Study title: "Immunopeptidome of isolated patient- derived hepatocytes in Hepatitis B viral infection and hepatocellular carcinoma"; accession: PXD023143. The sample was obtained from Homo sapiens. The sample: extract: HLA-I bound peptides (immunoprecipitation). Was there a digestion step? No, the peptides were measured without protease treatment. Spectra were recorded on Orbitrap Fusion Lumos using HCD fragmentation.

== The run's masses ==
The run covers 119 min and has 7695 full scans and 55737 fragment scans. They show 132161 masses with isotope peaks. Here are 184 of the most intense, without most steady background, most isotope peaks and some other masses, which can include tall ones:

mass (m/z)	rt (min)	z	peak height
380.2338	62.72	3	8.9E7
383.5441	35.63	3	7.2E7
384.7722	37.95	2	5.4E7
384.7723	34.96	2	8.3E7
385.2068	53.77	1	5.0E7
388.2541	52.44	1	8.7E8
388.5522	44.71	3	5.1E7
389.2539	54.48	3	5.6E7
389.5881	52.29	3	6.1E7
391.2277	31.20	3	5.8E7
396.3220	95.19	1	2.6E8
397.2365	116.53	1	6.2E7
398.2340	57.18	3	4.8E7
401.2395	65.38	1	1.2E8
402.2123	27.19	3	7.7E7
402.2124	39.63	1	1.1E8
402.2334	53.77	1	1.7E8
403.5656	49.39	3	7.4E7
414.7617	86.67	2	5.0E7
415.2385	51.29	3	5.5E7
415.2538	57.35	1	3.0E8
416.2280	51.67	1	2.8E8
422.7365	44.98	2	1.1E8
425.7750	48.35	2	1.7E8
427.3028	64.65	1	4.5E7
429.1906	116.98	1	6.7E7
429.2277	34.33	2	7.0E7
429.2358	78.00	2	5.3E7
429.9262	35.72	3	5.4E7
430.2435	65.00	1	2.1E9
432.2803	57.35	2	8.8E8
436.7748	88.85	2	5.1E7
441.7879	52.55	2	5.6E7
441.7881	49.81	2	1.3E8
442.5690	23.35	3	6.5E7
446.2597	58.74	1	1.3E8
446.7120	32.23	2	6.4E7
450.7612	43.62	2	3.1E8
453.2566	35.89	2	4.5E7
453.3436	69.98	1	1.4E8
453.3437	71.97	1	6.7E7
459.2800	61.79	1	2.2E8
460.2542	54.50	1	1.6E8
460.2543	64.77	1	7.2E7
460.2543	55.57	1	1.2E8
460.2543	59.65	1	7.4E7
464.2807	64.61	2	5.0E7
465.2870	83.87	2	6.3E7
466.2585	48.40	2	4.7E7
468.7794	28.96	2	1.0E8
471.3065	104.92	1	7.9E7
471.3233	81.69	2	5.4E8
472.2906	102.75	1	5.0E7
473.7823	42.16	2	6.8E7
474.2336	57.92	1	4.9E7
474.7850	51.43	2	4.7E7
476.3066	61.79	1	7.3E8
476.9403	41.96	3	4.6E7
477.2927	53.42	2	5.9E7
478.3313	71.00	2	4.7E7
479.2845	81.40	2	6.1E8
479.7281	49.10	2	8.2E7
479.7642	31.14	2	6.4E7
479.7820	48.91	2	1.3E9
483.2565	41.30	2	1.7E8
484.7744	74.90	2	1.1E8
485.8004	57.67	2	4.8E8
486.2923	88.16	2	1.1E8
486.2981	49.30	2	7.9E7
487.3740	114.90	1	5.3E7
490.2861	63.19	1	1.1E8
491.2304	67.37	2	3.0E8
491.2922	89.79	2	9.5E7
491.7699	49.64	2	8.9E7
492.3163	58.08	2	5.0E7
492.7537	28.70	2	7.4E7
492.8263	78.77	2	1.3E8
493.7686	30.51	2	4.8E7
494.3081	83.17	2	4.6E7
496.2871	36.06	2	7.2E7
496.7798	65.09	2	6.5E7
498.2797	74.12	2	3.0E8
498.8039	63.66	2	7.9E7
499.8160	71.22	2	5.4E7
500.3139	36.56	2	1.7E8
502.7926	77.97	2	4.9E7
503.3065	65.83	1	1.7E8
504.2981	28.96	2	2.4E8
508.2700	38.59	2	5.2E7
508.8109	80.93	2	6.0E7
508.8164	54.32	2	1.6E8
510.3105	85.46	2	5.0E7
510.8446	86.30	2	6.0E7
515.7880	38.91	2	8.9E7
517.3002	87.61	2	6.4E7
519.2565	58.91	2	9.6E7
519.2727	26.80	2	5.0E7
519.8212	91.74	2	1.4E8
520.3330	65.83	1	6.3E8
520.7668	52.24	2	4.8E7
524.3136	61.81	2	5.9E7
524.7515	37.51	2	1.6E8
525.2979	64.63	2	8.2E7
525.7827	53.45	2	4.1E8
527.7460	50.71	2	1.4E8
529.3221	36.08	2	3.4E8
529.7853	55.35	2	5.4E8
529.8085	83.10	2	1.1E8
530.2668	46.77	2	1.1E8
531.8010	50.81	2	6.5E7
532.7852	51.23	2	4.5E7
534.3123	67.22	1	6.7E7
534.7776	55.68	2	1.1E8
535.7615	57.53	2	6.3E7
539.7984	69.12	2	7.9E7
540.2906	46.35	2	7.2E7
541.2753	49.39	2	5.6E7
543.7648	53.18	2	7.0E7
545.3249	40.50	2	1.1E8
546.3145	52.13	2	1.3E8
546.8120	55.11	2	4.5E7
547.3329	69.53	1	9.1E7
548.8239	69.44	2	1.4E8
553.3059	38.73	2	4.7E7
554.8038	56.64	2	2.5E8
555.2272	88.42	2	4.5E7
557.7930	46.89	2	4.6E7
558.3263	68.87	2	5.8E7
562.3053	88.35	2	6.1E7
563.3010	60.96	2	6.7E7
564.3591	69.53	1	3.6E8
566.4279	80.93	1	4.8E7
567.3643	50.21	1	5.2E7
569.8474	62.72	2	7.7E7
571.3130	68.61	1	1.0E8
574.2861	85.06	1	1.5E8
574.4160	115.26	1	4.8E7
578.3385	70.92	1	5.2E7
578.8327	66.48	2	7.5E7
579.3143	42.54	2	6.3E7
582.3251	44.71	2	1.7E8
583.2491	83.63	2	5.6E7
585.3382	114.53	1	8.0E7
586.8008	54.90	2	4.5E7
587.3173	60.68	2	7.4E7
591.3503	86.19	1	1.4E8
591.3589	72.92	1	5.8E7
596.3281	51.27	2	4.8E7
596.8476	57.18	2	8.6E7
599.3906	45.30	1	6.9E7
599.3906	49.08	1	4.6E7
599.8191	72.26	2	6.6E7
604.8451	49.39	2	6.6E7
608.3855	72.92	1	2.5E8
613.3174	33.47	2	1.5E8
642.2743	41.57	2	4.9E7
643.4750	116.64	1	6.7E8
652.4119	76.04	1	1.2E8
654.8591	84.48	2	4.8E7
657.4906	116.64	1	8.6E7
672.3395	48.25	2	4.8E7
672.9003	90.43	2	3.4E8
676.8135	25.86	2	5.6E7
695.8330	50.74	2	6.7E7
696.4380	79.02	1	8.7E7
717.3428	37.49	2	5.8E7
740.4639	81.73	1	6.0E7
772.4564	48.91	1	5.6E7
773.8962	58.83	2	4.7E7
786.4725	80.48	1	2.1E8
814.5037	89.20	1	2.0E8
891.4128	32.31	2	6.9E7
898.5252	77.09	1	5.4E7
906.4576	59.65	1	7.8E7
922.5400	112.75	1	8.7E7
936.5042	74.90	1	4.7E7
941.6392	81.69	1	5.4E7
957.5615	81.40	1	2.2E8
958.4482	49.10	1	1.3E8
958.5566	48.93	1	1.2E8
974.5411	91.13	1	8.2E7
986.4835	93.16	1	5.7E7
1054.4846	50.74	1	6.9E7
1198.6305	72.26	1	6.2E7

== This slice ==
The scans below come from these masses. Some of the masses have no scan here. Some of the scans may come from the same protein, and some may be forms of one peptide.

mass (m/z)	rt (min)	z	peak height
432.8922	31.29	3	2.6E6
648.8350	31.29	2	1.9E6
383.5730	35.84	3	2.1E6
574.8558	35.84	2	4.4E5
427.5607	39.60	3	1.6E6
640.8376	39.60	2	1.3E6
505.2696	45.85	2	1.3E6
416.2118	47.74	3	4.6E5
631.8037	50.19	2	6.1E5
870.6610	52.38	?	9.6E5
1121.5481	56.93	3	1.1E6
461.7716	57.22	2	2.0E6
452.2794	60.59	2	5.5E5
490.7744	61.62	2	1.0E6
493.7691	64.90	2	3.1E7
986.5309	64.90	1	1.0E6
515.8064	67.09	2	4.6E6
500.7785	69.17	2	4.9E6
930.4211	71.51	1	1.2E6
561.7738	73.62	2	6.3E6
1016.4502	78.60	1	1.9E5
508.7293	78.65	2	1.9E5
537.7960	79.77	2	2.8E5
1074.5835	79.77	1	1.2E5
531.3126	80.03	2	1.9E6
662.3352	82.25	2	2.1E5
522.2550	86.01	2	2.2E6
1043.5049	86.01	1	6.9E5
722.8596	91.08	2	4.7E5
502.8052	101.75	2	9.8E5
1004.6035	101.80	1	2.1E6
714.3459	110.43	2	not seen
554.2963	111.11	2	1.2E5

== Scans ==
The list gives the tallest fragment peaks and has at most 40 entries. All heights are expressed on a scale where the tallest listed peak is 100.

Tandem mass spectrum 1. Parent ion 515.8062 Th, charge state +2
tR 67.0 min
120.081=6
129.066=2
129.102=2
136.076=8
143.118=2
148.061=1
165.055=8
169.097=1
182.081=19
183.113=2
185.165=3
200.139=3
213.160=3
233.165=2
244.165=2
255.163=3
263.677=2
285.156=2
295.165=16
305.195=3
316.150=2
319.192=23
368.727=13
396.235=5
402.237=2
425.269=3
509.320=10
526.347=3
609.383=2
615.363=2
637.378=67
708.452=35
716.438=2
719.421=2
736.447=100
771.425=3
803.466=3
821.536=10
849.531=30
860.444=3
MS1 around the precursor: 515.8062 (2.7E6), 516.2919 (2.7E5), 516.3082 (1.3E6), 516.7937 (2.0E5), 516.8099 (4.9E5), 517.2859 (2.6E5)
Annotation: 182.081 y1 +Y, 295.165 y2 +L, 396.235 b4, 509.320 b5 +L, 255.163 b5(2+), 637.378 b6 +Q, 319.192 b6(2+), 736.447 b7 +V, 368.727 b7(2+), 849.531 b8 +L, 425.269 b8(2+), 719.421 b7-NH3, 609.383 a6, 708.452 a7, 821.536 a8, 169.097 PA internal, 185.165 VL-CO internal, 213.160 VL internal, 136.076 Y immonium
Possible identities: {"RPAALQVLY": "near certain"}
From: Sialoadhesin (SIGLEC1, Q9BZZ2)

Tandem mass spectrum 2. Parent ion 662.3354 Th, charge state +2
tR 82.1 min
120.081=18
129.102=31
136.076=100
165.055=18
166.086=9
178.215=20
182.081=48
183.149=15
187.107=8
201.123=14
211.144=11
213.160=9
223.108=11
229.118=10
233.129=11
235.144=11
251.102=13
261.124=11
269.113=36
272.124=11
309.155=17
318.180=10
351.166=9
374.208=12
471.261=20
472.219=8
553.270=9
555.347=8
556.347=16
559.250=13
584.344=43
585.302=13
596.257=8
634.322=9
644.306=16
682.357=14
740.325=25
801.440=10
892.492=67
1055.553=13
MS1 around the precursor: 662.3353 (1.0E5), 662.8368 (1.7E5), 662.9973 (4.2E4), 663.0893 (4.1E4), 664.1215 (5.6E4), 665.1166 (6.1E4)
Annotation: 182.081 y1 +Y, 269.113 y2 +S, 740.325 y6, 211.144 b2 +IP, 374.208 b3 +Y, 471.261 b4 +P, 584.344 b5 +L, 892.492 b8 +PPN, 1055.553 b9 +Y, 251.102 y2-H2O, 183.149 a2, 556.347 a5, 233.129 PY-CO internal, 261.124 PY internal, 309.155 PPN internal, 472.219 PPNY internal, 559.250 PPNYS internal, 682.357 PLPPNY internal, 136.076 Y immonium
Possible identities: {"IPYPLPPNYSY": "near certain"}
From: Equilibrative nucleobase transporter 1 (SLC43A3, Q8NBI5)

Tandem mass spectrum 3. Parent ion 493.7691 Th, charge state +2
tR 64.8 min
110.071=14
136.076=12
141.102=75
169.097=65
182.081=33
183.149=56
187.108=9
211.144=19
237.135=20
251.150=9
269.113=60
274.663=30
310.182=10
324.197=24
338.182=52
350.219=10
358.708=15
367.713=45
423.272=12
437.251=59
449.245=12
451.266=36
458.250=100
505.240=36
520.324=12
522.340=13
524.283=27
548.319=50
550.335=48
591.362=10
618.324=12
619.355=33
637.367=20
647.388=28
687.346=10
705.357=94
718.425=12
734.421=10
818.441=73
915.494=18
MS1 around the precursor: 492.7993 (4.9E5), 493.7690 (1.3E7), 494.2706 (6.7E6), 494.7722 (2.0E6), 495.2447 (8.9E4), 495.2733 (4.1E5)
Annotation: 182.081 y1 +Y, 269.113 y2 +S, 505.240 y4 +HV, 618.324 y5 +L, 705.357 y6 +S, 818.441 y7 +I, 915.494 y8 +P, 458.250 y8(2+), 169.097 b2 +AP, 619.355 b6, 310.182 b6(2+), 718.425 b7 +V, 687.346 y6-H2O, 449.245 y8-H2O(2+), 141.102 a2, 591.362 a6, 183.149 PI-CO internal, 187.108 VS internal, 211.144 PI internal, 237.135 HV internal, 251.150 LH internal, 338.182 SLH internal, 350.219 LHV internal, 437.251 SLHV internal, 451.266 ISLH internal, 548.319 PISLH internal, 647.388 PISLHV internal, 110.071 H immonium, 136.076 Y immonium
Possible identities: {"APISLHVSY": "near certain"}
From: Sialoadhesin (SIGLEC1, Q9BZZ2)

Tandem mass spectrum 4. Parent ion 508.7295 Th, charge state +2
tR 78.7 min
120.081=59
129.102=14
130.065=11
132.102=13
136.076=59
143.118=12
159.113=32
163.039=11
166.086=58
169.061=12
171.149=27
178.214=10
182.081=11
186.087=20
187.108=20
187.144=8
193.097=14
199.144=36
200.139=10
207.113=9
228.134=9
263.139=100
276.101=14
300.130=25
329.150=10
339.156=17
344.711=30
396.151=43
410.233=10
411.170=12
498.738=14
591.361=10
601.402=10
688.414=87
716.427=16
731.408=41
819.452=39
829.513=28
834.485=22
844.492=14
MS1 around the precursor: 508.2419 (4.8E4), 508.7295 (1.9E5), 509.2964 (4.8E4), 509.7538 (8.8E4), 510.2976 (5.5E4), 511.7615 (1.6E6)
Annotation: 166.086 y1 +F, 329.150 y2 +Y, 186.087 b2 +GQ, 300.130 b3 +N, 169.061 b2-NH3, 276.101 SMG internal, 120.081 F immonium, 136.076 Y immonium
Possible identities: {"GQNISMGYF": "near certain"}
From: Long-chain-fatty-acid--CoA ligase 4 (ACSL4, O60488)

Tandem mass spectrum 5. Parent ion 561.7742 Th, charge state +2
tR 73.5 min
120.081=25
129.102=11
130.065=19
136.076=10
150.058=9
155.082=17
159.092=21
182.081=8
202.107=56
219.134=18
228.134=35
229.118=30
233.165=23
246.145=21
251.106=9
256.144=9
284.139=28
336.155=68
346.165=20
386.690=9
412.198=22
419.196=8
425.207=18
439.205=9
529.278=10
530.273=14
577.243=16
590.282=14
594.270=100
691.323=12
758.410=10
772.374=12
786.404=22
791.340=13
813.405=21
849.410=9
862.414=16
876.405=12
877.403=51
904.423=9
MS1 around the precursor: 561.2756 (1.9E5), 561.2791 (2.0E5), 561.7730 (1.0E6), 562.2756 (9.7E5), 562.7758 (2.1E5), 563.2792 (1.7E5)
Annotation: 246.145 y2 +QV, 529.278 y4 +PW, 594.270 b5, 691.323 b6 +P, 346.165 b6(2+), 877.403 b7 +W, 439.205 b7(2+), 228.134 y2-H2O, 229.118 y2-NH3, 530.273 b5-CH4SO, 577.243 b5-NH3, 813.405 b7-CH4SO, 849.410 a7, 412.198 PWQ internal, 120.081 F immonium, 159.092 W immonium
Possible identities: {"KM(ox)GNFPWQV": "very likely"}
From: Complement C1r subcomponent (C1R, P00736)

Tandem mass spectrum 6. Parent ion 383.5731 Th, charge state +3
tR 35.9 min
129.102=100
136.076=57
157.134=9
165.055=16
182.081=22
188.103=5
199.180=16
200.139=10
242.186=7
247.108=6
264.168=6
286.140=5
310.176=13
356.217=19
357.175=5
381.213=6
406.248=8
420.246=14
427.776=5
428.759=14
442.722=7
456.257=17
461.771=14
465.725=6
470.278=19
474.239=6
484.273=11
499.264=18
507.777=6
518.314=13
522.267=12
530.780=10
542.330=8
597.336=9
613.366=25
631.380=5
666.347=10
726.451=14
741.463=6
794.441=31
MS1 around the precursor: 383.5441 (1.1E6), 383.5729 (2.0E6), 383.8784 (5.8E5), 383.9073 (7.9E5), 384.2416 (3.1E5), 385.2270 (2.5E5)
Annotation: 182.081 y1 +Y, 310.176 y2 +K, 381.213 y3 +A, 666.347 y6 +GDI, 794.441 y7 +K, 461.771 y8(2+) +K, 518.314 y9(2+) +L, 242.186 b4(2+), 199.180 a2, 286.140 GDI internal, 357.175 GDIA internal, 136.076 Y immonium
Possible identities: {"ILKKGDIAKY": "near certain"}
From: Espin (ESPN, B1AK53)

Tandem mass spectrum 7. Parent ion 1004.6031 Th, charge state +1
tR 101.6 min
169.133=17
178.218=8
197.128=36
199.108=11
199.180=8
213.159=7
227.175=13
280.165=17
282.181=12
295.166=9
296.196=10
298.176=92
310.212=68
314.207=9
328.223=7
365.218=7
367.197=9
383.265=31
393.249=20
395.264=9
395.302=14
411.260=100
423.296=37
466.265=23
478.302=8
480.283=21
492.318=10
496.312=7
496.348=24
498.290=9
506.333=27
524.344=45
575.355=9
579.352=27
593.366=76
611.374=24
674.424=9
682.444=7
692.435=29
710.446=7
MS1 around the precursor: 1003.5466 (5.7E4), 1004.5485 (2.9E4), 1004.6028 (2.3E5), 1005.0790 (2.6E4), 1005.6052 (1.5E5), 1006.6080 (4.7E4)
Annotation: 295.166 y2 +LY, 199.108 b2 +TP, 298.176 b3 +V, 411.260 b4 +L, 524.344 b5 +L, 611.374 b6 +S, 710.446 b7 +V, 393.249 b4-H2O, 506.333 b5-H2O, 593.366 b6-H2O, 692.435 b7-H2O, 383.265 a4, 496.348 a5, 169.133 PV-CO internal, 197.128 PV internal, 199.180 LL-CO internal, 213.159 VL internal, 227.175 LL internal, 296.196 LLS-H2O internal, 310.212 PVL internal, 314.207 LLS internal, 423.296 PVLL internal
Possible identities: {"TPVLLSVLY": "near certain"}
From: Sialoadhesin (SIGLEC1, Q9BZZ2)

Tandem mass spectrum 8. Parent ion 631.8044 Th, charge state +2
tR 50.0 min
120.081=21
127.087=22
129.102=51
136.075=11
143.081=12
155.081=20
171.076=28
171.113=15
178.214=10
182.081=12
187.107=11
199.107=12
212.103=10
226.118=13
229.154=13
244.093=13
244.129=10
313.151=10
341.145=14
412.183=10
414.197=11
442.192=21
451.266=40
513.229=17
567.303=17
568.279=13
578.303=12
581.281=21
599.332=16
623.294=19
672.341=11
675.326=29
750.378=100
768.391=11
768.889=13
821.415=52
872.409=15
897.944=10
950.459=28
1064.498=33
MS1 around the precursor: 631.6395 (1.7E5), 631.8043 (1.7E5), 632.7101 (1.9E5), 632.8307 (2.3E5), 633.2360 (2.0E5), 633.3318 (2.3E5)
Annotation: 182.081 y1 +Y, 451.266 y3 +LR, 750.378 y6 +PSD, 821.415 y7 +A, 950.459 y8 +E, 1064.498 y9 +N, 581.281 y10(2+) +P, 199.107 b2 +TP, 313.151 b3 +N, 442.192 b4 +E, 513.229 b5 +A, 171.113 a2, 414.197 a4, 623.294 p-NH3(2+), 212.103 PN internal, 244.093 NE internal, 341.145 PNE internal, 412.183 PNEA internal, 136.075 Y immonium
Possible identities: {"TPNEAPSDLRY": "near certain"}
From: Sialoadhesin (SIGLEC1, Q9BZZ2)

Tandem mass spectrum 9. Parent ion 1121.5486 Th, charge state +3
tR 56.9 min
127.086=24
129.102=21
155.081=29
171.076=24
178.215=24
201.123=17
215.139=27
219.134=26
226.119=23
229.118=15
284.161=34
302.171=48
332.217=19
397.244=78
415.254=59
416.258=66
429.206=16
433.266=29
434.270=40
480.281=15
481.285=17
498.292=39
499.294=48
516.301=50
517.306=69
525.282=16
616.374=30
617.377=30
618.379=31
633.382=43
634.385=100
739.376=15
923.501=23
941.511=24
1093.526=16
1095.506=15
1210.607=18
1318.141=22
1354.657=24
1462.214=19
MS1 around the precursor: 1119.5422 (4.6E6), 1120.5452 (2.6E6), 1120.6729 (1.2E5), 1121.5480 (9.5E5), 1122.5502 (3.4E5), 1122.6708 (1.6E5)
Annotation: none
Possible identities: unassigned

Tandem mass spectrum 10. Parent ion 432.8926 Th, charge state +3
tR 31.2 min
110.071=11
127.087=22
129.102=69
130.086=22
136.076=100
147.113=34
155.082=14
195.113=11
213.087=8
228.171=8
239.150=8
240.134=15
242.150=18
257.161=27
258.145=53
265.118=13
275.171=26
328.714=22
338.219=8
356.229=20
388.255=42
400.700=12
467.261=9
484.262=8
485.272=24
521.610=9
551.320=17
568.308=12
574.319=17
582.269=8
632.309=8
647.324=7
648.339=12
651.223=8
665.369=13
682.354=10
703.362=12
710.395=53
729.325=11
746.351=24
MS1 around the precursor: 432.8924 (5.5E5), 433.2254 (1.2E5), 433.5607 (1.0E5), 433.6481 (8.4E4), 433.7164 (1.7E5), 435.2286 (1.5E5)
Annotation: 147.113 y1 +K, 275.171 y2 +Q, 388.255 y3 +I, 551.320 y4 +Y, 228.171 b2 +KV, 356.229 b3 +Q, 485.272 b4 +E, 632.309 b5 +M(ox), 746.351 b6 +N, 129.102 y1-H2O, 130.086 y1-NH3, 257.161 y2-H2O, 258.145 y2-NH3, 648.339 y5-NH3, 338.219 b3-H2O, 467.261 b4-H2O, 568.308 b5-CH4SO, 682.354 b6-CH4SO, 729.325 b6-NH3, 242.150 IQ internal, 136.076 Y immonium
Possible identities: {"KVQEM(ox)NYIQK": "near certain"}
From: Long-chain-fatty-acid--CoA ligase 4 (ACSL4, O60488)

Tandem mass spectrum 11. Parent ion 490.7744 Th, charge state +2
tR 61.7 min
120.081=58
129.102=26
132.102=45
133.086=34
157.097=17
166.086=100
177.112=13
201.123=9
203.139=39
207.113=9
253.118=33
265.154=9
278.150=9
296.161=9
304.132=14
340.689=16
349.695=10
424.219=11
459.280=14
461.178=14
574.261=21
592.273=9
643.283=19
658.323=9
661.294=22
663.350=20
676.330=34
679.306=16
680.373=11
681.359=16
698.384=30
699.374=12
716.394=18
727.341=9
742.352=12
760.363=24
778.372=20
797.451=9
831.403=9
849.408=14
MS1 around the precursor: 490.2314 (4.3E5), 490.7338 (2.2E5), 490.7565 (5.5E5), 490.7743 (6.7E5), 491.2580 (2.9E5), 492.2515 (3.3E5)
Annotation: 166.086 y1 +F, 265.154 y2 +V, 716.394 b7, 698.384 b7-H2O, 699.374 b7-NH3, 349.695 b7-H2O(2+), 797.451 b8-H2O, 120.081 F immonium
Possible identities: {"QSKGLTTVF": "very likely"}
From: Espin (ESPN, B1AK53)

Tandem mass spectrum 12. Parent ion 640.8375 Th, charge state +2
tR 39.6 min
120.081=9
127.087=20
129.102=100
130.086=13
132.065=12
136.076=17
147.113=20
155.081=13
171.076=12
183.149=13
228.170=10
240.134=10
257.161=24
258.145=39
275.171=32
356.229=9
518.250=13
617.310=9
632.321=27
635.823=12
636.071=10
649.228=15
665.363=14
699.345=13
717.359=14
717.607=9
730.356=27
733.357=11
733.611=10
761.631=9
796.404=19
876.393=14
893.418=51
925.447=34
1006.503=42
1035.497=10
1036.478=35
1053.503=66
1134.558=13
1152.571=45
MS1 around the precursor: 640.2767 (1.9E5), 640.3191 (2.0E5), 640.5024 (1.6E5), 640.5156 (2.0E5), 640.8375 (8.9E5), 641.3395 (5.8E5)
Relative to scan 10, the neutral mass is about 16.00 Da lighter. Recurring here: that scan's b2, b3, y1 and y2. Moved by the same mass: that scan's b6 to 730.356.
Annotation: 147.113 y1 +K, 275.171 y2 +Q, 665.363 y5 +NYI, 796.404 y6 +M, 925.447 y7 +E, 1053.503 y8 +Q, 1152.571 y9 +V, 228.170 b2 +KV, 356.229 b3 +Q, 730.356 b6 +EMN, 893.418 b7 +Y, 1006.503 b8 +I, 1134.558 b9 +Q, 129.102 y1-H2O, 130.086 y1-NH3, 257.161 y2-H2O, 258.145 y2-NH3, 1035.497 y8-H2O, 1036.478 y8-NH3, 518.250 y8-H2O(2+), 876.393 b7-NH3, 632.321 p-NH3(2+), 136.076 Y immonium
Possible identities: {"KVQEMNYIQK": "near certain"}
From: Long-chain-fatty-acid--CoA ligase 4 (ACSL4, O60488)

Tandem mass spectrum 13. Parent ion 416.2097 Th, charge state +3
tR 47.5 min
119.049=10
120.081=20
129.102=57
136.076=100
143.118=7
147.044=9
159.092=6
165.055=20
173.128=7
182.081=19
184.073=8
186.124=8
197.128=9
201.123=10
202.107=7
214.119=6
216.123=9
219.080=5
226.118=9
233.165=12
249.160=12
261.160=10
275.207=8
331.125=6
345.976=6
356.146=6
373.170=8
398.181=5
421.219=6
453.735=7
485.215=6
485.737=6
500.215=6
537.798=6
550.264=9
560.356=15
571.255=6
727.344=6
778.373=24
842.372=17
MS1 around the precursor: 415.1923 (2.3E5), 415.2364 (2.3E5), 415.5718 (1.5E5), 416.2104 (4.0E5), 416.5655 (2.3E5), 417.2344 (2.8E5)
Annotation: 182.081 y1 +Y, 485.215 y3 +RM(ox), 727.344 y5 +IE, 842.372 y6 +D, 485.737 y7(2+) +K, 421.219 y3-CH4SO, 550.264 y4-CH4SO, 778.373 y6-CH4SO, 453.735 y7-CH4SO(2+), 249.160 a2, 136.076 Y immonium
Possible identities: {"YLKDIERM(ox)Y": "near certain"}
From: Long-chain-fatty-acid--CoA ligase 4 (ACSL4, O60488)

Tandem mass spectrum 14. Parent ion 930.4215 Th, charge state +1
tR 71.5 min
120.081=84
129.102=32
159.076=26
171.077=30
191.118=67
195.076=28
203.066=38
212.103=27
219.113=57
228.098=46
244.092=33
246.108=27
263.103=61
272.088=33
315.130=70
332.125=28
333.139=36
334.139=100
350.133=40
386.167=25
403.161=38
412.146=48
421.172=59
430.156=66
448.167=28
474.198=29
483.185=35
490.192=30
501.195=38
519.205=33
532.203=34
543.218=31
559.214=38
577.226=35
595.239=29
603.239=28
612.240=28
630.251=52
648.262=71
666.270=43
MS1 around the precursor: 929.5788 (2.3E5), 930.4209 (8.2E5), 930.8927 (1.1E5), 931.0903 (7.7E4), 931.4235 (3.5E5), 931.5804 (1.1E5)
Annotation: 219.113 b2 +AF, 334.139 b3 +D, 421.172 b4 +S, 595.239 b6 +SS, 666.270 b7 +A, 403.161 b4-H2O, 490.192 b5-H2O, 577.226 b6-H2O, 648.262 b7-H2O, 191.118 a2, 228.098 SSA-H2O internal, 246.108 SSA internal, 332.125 FDS-H2O internal, 333.139 SSSA internal, 350.133 FDS internal, 120.081 F immonium
Possible identities: {"AFDSSSAVF": "near certain"}
From: Equilibrative nucleobase transporter 1 (SLC43A3, Q8NBI5)

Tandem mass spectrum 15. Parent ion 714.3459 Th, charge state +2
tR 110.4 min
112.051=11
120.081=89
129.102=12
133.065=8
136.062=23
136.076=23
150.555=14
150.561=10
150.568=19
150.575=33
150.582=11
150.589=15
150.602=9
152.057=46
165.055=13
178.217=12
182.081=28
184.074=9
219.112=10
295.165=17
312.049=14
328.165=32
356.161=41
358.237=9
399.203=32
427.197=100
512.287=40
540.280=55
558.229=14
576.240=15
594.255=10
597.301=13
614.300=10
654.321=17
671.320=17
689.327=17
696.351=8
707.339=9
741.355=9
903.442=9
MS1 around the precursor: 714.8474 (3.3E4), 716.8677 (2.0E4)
Annotation: 182.081 y1 +Y, 295.165 y2 +I, 356.161 b3 +(pyro)-QPF, 427.197 b4 +A, 540.280 b5 +I, 597.301 b6 +G, 654.321 b7 +G, 741.355 b8 +S, 328.165 a3, 399.203 a4, 512.287 a5, 219.112 FA internal, 120.081 F immonium, 136.076 Y immonium
Possible identities: {"(pyro)-QPFAIGGSGSTFIY": "near certain"}
From: Proteasome subunit beta type-9 (PSMB9, P28065)

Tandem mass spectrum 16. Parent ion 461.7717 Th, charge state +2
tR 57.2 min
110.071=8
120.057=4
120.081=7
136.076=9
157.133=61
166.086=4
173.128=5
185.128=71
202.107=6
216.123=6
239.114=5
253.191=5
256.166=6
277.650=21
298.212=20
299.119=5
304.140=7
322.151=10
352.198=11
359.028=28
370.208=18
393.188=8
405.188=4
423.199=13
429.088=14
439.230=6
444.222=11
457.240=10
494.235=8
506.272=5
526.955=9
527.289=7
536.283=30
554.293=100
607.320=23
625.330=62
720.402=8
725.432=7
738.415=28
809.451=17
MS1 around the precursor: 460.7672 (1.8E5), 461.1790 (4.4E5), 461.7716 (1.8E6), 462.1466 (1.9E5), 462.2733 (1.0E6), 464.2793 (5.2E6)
Annotation: 370.208 y3 +HTL, 457.240 y4 +S, 554.293 y5 +P, 277.650 y5(2+), 625.330 y6 +A, 738.415 y7 +I, 809.451 y8 +A, 185.128 b2 +LA, 298.212 b3 +I, 352.198 y3-H2O, 439.230 y4-H2O, 536.283 y5-H2O, 607.320 y6-H2O, 720.402 y7-H2O, 157.133 a2, 239.114 HT internal, 256.166 AIA internal, 304.140 PSH-H2O internal, 322.151 PSH internal, 393.188 APSH internal, 423.199 PSHT internal, 110.071 H immonium
Possible identities: {"LAIAPSHTL": "near certain"}
From: Sialoadhesin (SIGLEC1, Q9BZZ2)

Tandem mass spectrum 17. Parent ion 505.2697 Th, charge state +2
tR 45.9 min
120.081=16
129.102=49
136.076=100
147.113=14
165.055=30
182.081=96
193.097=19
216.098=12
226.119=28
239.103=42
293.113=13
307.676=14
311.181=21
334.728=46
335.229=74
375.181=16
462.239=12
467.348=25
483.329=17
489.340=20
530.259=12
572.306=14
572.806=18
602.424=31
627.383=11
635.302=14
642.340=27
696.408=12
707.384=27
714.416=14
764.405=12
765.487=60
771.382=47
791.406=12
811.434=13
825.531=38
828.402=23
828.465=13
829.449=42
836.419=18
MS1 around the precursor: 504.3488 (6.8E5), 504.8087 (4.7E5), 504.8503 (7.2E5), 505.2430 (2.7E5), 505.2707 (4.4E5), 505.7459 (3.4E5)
Annotation: 182.081 y1 +Y, 483.329 b4, 627.383 b6 +SG, 714.416 b7 +S, 828.465 b8 +N, 696.408 b7-H2O, 811.434 b8-NH3, 136.076 Y immonium
Possible identities: {"KIQISGSNY": "near certain"}
From: E3 ubiquitin-protein ligase XIAP (XIAP, P98170)

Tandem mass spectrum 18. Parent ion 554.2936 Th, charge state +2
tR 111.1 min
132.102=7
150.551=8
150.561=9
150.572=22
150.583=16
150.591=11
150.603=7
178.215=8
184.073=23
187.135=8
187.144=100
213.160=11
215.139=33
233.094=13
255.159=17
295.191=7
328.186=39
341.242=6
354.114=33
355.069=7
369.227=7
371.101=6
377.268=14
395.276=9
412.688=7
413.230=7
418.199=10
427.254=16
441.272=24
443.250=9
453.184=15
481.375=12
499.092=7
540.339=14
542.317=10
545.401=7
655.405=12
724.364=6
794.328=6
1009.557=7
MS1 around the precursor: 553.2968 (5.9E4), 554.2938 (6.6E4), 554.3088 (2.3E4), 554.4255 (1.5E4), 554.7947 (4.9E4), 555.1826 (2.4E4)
Annotation: none
Possible identities: unidentified

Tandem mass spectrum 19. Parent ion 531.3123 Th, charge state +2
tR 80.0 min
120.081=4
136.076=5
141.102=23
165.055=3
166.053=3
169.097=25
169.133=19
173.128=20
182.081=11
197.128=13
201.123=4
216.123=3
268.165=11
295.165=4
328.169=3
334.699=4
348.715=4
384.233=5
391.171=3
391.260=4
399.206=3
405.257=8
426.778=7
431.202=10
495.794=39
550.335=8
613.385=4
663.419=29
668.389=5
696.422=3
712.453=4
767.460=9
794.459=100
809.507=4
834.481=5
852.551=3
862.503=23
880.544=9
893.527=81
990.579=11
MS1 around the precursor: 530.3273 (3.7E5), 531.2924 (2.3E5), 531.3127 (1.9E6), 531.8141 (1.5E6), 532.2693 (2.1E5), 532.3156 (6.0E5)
Annotation: 182.081 y1 +Y, 295.165 y2 +L, 550.335 y4 +RV, 663.419 y5 +L, 794.459 y6 +M, 893.527 y7 +V, 990.579 y8 +P, 495.794 y8(2+), 169.097 b2 +AP, 268.165 b3 +V, 399.206 b4 +M, 668.389 b6 +LR, 334.699 b6(2+), 767.460 b7 +V, 384.233 b7(2+), 880.544 b8 +L, 141.102 a2, 852.551 a8, 169.133 PV-CO internal, 197.128 PV internal, 328.169 PVM internal, 696.422 PVMLRV internal, 136.076 Y immonium
Possible identities: {"APVMLRVLY": "near certain"}
From: Sialoadhesin (SIGLEC1, Q9BZZ2)

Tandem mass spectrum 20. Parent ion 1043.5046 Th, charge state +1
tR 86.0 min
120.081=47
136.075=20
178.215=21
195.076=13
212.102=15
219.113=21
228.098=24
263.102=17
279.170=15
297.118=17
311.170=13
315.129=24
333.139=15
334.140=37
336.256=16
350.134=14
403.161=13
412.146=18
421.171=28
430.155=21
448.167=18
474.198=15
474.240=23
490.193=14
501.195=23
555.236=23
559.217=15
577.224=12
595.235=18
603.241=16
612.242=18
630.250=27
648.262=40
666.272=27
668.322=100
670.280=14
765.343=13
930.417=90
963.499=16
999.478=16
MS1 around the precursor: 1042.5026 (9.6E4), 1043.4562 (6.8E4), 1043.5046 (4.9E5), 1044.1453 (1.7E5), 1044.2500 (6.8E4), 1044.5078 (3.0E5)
Compared with scan 14, the neutral mass is about 113.08 Da heavier. Shared peaks include scan 14's b2, b3, b4, b6 and b7.
Annotation: 279.170 y2 +FL, 219.113 b2 +AF, 334.140 b3 +D, 421.171 b4 +S, 595.235 b6 +SS, 666.272 b7 +A, 765.343 b8 +V, 490.193 b5-H2O, 577.224 b6-H2O, 648.262 b7-H2O, 333.139 SSSA internal, 350.134 FDS internal, 120.081 F immonium
Possible identities: {"AFDSSSAVFL": "near certain"}
From: Equilibrative nucleobase transporter 1 (SLC43A3, Q8NBI5)

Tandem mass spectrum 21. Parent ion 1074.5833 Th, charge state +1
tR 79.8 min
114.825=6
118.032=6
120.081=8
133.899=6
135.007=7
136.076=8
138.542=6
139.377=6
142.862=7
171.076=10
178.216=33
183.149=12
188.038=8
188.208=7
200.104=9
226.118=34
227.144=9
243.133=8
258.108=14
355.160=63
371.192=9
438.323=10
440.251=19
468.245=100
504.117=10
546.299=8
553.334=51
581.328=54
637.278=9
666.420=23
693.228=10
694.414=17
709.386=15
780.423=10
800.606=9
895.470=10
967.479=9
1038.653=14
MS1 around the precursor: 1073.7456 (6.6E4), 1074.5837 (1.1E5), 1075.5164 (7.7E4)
Annotation: 258.108 b2 +EQ, 371.192 b3 +L, 468.245 b4 +P, 581.328 b5 +L, 709.386 b6 +Q, 440.251 a4, 553.334 a5, 136.076 Y immonium
Possible identities: {"EQLPLQYLA": "very likely", "PQELLVNYV": "long shot"}
The evidence is split between these peptides.
From: Melanophilin (MLPH, Q9BV36)

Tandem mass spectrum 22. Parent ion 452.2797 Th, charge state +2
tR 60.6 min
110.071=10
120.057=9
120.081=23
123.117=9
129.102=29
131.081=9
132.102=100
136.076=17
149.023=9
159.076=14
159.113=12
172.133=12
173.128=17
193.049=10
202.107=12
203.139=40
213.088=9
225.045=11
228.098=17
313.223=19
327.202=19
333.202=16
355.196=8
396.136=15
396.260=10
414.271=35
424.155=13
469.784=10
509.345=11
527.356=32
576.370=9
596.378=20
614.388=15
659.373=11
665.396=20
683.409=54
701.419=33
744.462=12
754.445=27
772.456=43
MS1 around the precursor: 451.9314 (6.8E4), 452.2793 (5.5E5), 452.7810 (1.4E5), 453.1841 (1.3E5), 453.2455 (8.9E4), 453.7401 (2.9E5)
Annotation: 132.102 y1 +L, 203.139 y2 +A, 313.223 b3 +KAI, 414.271 b4 +T, 527.356 b5 +I, 614.388 b6 +S, 701.419 b7 +S, 772.456 b8 +A, 396.260 b4-H2O, 509.345 b5-H2O, 596.378 b6-H2O, 683.409 b7-H2O, 754.445 b8-H2O, 744.462 a8, 131.081 SA-CO internal, 159.076 SA internal
Possible identities: {"KAITISSAL": "near certain"}
From: Aldehyde dehydrogenase 1A1 (ALDH1A1, P00352)

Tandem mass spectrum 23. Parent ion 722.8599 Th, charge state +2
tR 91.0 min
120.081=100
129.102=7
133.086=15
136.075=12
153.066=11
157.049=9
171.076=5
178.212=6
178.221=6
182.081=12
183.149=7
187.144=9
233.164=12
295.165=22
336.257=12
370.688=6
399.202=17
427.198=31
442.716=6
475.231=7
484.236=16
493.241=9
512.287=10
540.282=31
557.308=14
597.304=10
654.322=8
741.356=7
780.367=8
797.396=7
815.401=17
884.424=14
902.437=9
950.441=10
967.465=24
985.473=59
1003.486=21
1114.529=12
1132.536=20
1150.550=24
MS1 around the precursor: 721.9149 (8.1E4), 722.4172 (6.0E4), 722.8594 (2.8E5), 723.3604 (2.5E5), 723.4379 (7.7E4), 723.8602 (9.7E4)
Against scan 15, the neutral mass is about 17.03 Da heavier. Recurring here: scan 15's y1 and y2. Moved by the same mass: that scan's b5 to 557.308.
Annotation: 182.081 y1 +Y, 295.165 y2 +I, 557.308 b5, 815.401 b9, 902.437 b10 +S, 1003.486 b11 +T, 1150.550 b12 +F, 427.198 b4-NH3, 540.282 b5-NH3, 597.304 b6-NH3, 654.322 b7-NH3, 741.356 b8-NH3, 797.396 b9-H2O, 884.424 b10-H2O, 985.473 b11-H2O, 1132.536 b12-H2O, 120.081 F immonium, 136.075 Y immonium
Possible identities: {"QPFAIGGSGSTFIY": "very likely"}
From: Proteasome subunit beta type-9 (PSMB9, P28065)

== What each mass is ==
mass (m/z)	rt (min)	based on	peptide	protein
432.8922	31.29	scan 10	KVQEM(ox)NYIQK	ACSL4
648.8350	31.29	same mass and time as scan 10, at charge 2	KVQEM(ox)NYIQK	ACSL4
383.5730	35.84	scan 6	ILKKGDIAKY	ESPN
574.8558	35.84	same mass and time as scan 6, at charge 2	ILKKGDIAKY	ESPN
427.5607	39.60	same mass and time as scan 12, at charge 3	KVQEMNYIQK	ACSL4
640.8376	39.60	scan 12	KVQEMNYIQK	ACSL4
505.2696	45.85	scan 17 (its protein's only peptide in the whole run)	KIQISGSNY	XIAP (rests on one peptide)
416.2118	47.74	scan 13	YLKDIERM(ox)Y	ACSL4
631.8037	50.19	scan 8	TPNEAPSDLRY	SIGLEC1
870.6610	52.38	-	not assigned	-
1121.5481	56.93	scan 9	not assigned	-
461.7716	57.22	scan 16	LAIAPSHTL	SIGLEC1
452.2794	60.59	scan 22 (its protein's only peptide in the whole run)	KAITISSAL	ALDH1A1 (rests on one peptide)
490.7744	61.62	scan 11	QSKGLTTVF	ESPN
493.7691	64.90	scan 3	APISLHVSY	SIGLEC1
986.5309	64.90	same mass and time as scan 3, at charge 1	APISLHVSY	SIGLEC1
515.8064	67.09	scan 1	RPAALQVLY	SIGLEC1
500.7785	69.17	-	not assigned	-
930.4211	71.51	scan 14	AFDSSSAVF	SLC43A3
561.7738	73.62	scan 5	KM(ox)GNFPWQV	C1R
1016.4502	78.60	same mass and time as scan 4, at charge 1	GQNISMGYF	ACSL4
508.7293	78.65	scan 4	GQNISMGYF	ACSL4
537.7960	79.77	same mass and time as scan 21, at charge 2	EQLPLQYLA	MLPH
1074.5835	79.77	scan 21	EQLPLQYLA	MLPH
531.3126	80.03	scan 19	APVMLRVLY	SIGLEC1
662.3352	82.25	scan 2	IPYPLPPNYSY	SLC43A3
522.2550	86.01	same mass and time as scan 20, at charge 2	AFDSSSAVFL	SLC43A3
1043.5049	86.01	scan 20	AFDSSSAVFL	SLC43A3
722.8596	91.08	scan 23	QPFAIGGSGSTFIY	PSMB9
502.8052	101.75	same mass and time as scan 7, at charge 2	TPVLLSVLY	SIGLEC1
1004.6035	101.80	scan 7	TPVLLSVLY	SIGLEC1
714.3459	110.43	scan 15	(pyro)-QPFAIGGSGSTFIY	PSMB9
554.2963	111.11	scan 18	not assigned	-

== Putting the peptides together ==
- Scans 1, 3, 7, 8, 16 and 19: 6 peptides of Sialoadhesin (SIGLEC1, Q9BZZ2). These scans cover residues 348-358, 711-719, 786-794, 974-982, 1336-1344 and 1523-1531 of its 1709 residues.
- Scans 2, 14 and 20: 3 peptides of Equilibrative nucleobase transporter 1 (SLC43A3, Q8NBI5). These scans cover residues 165-174 and 213-223 of its 491 residues.
- Scans 4, 10, 12 and 13: 3 peptides of Long-chain-fatty-acid--CoA ligase 4 (ACSL4, O60488). These scans cover residues 388-397, 523-531 and 700-708 of its 711 residues.
- Scans 6 and 11: 2 peptides of Espin (ESPN, B1AK53). These scans cover residues 670-678 and 845-854 of its 854 residues.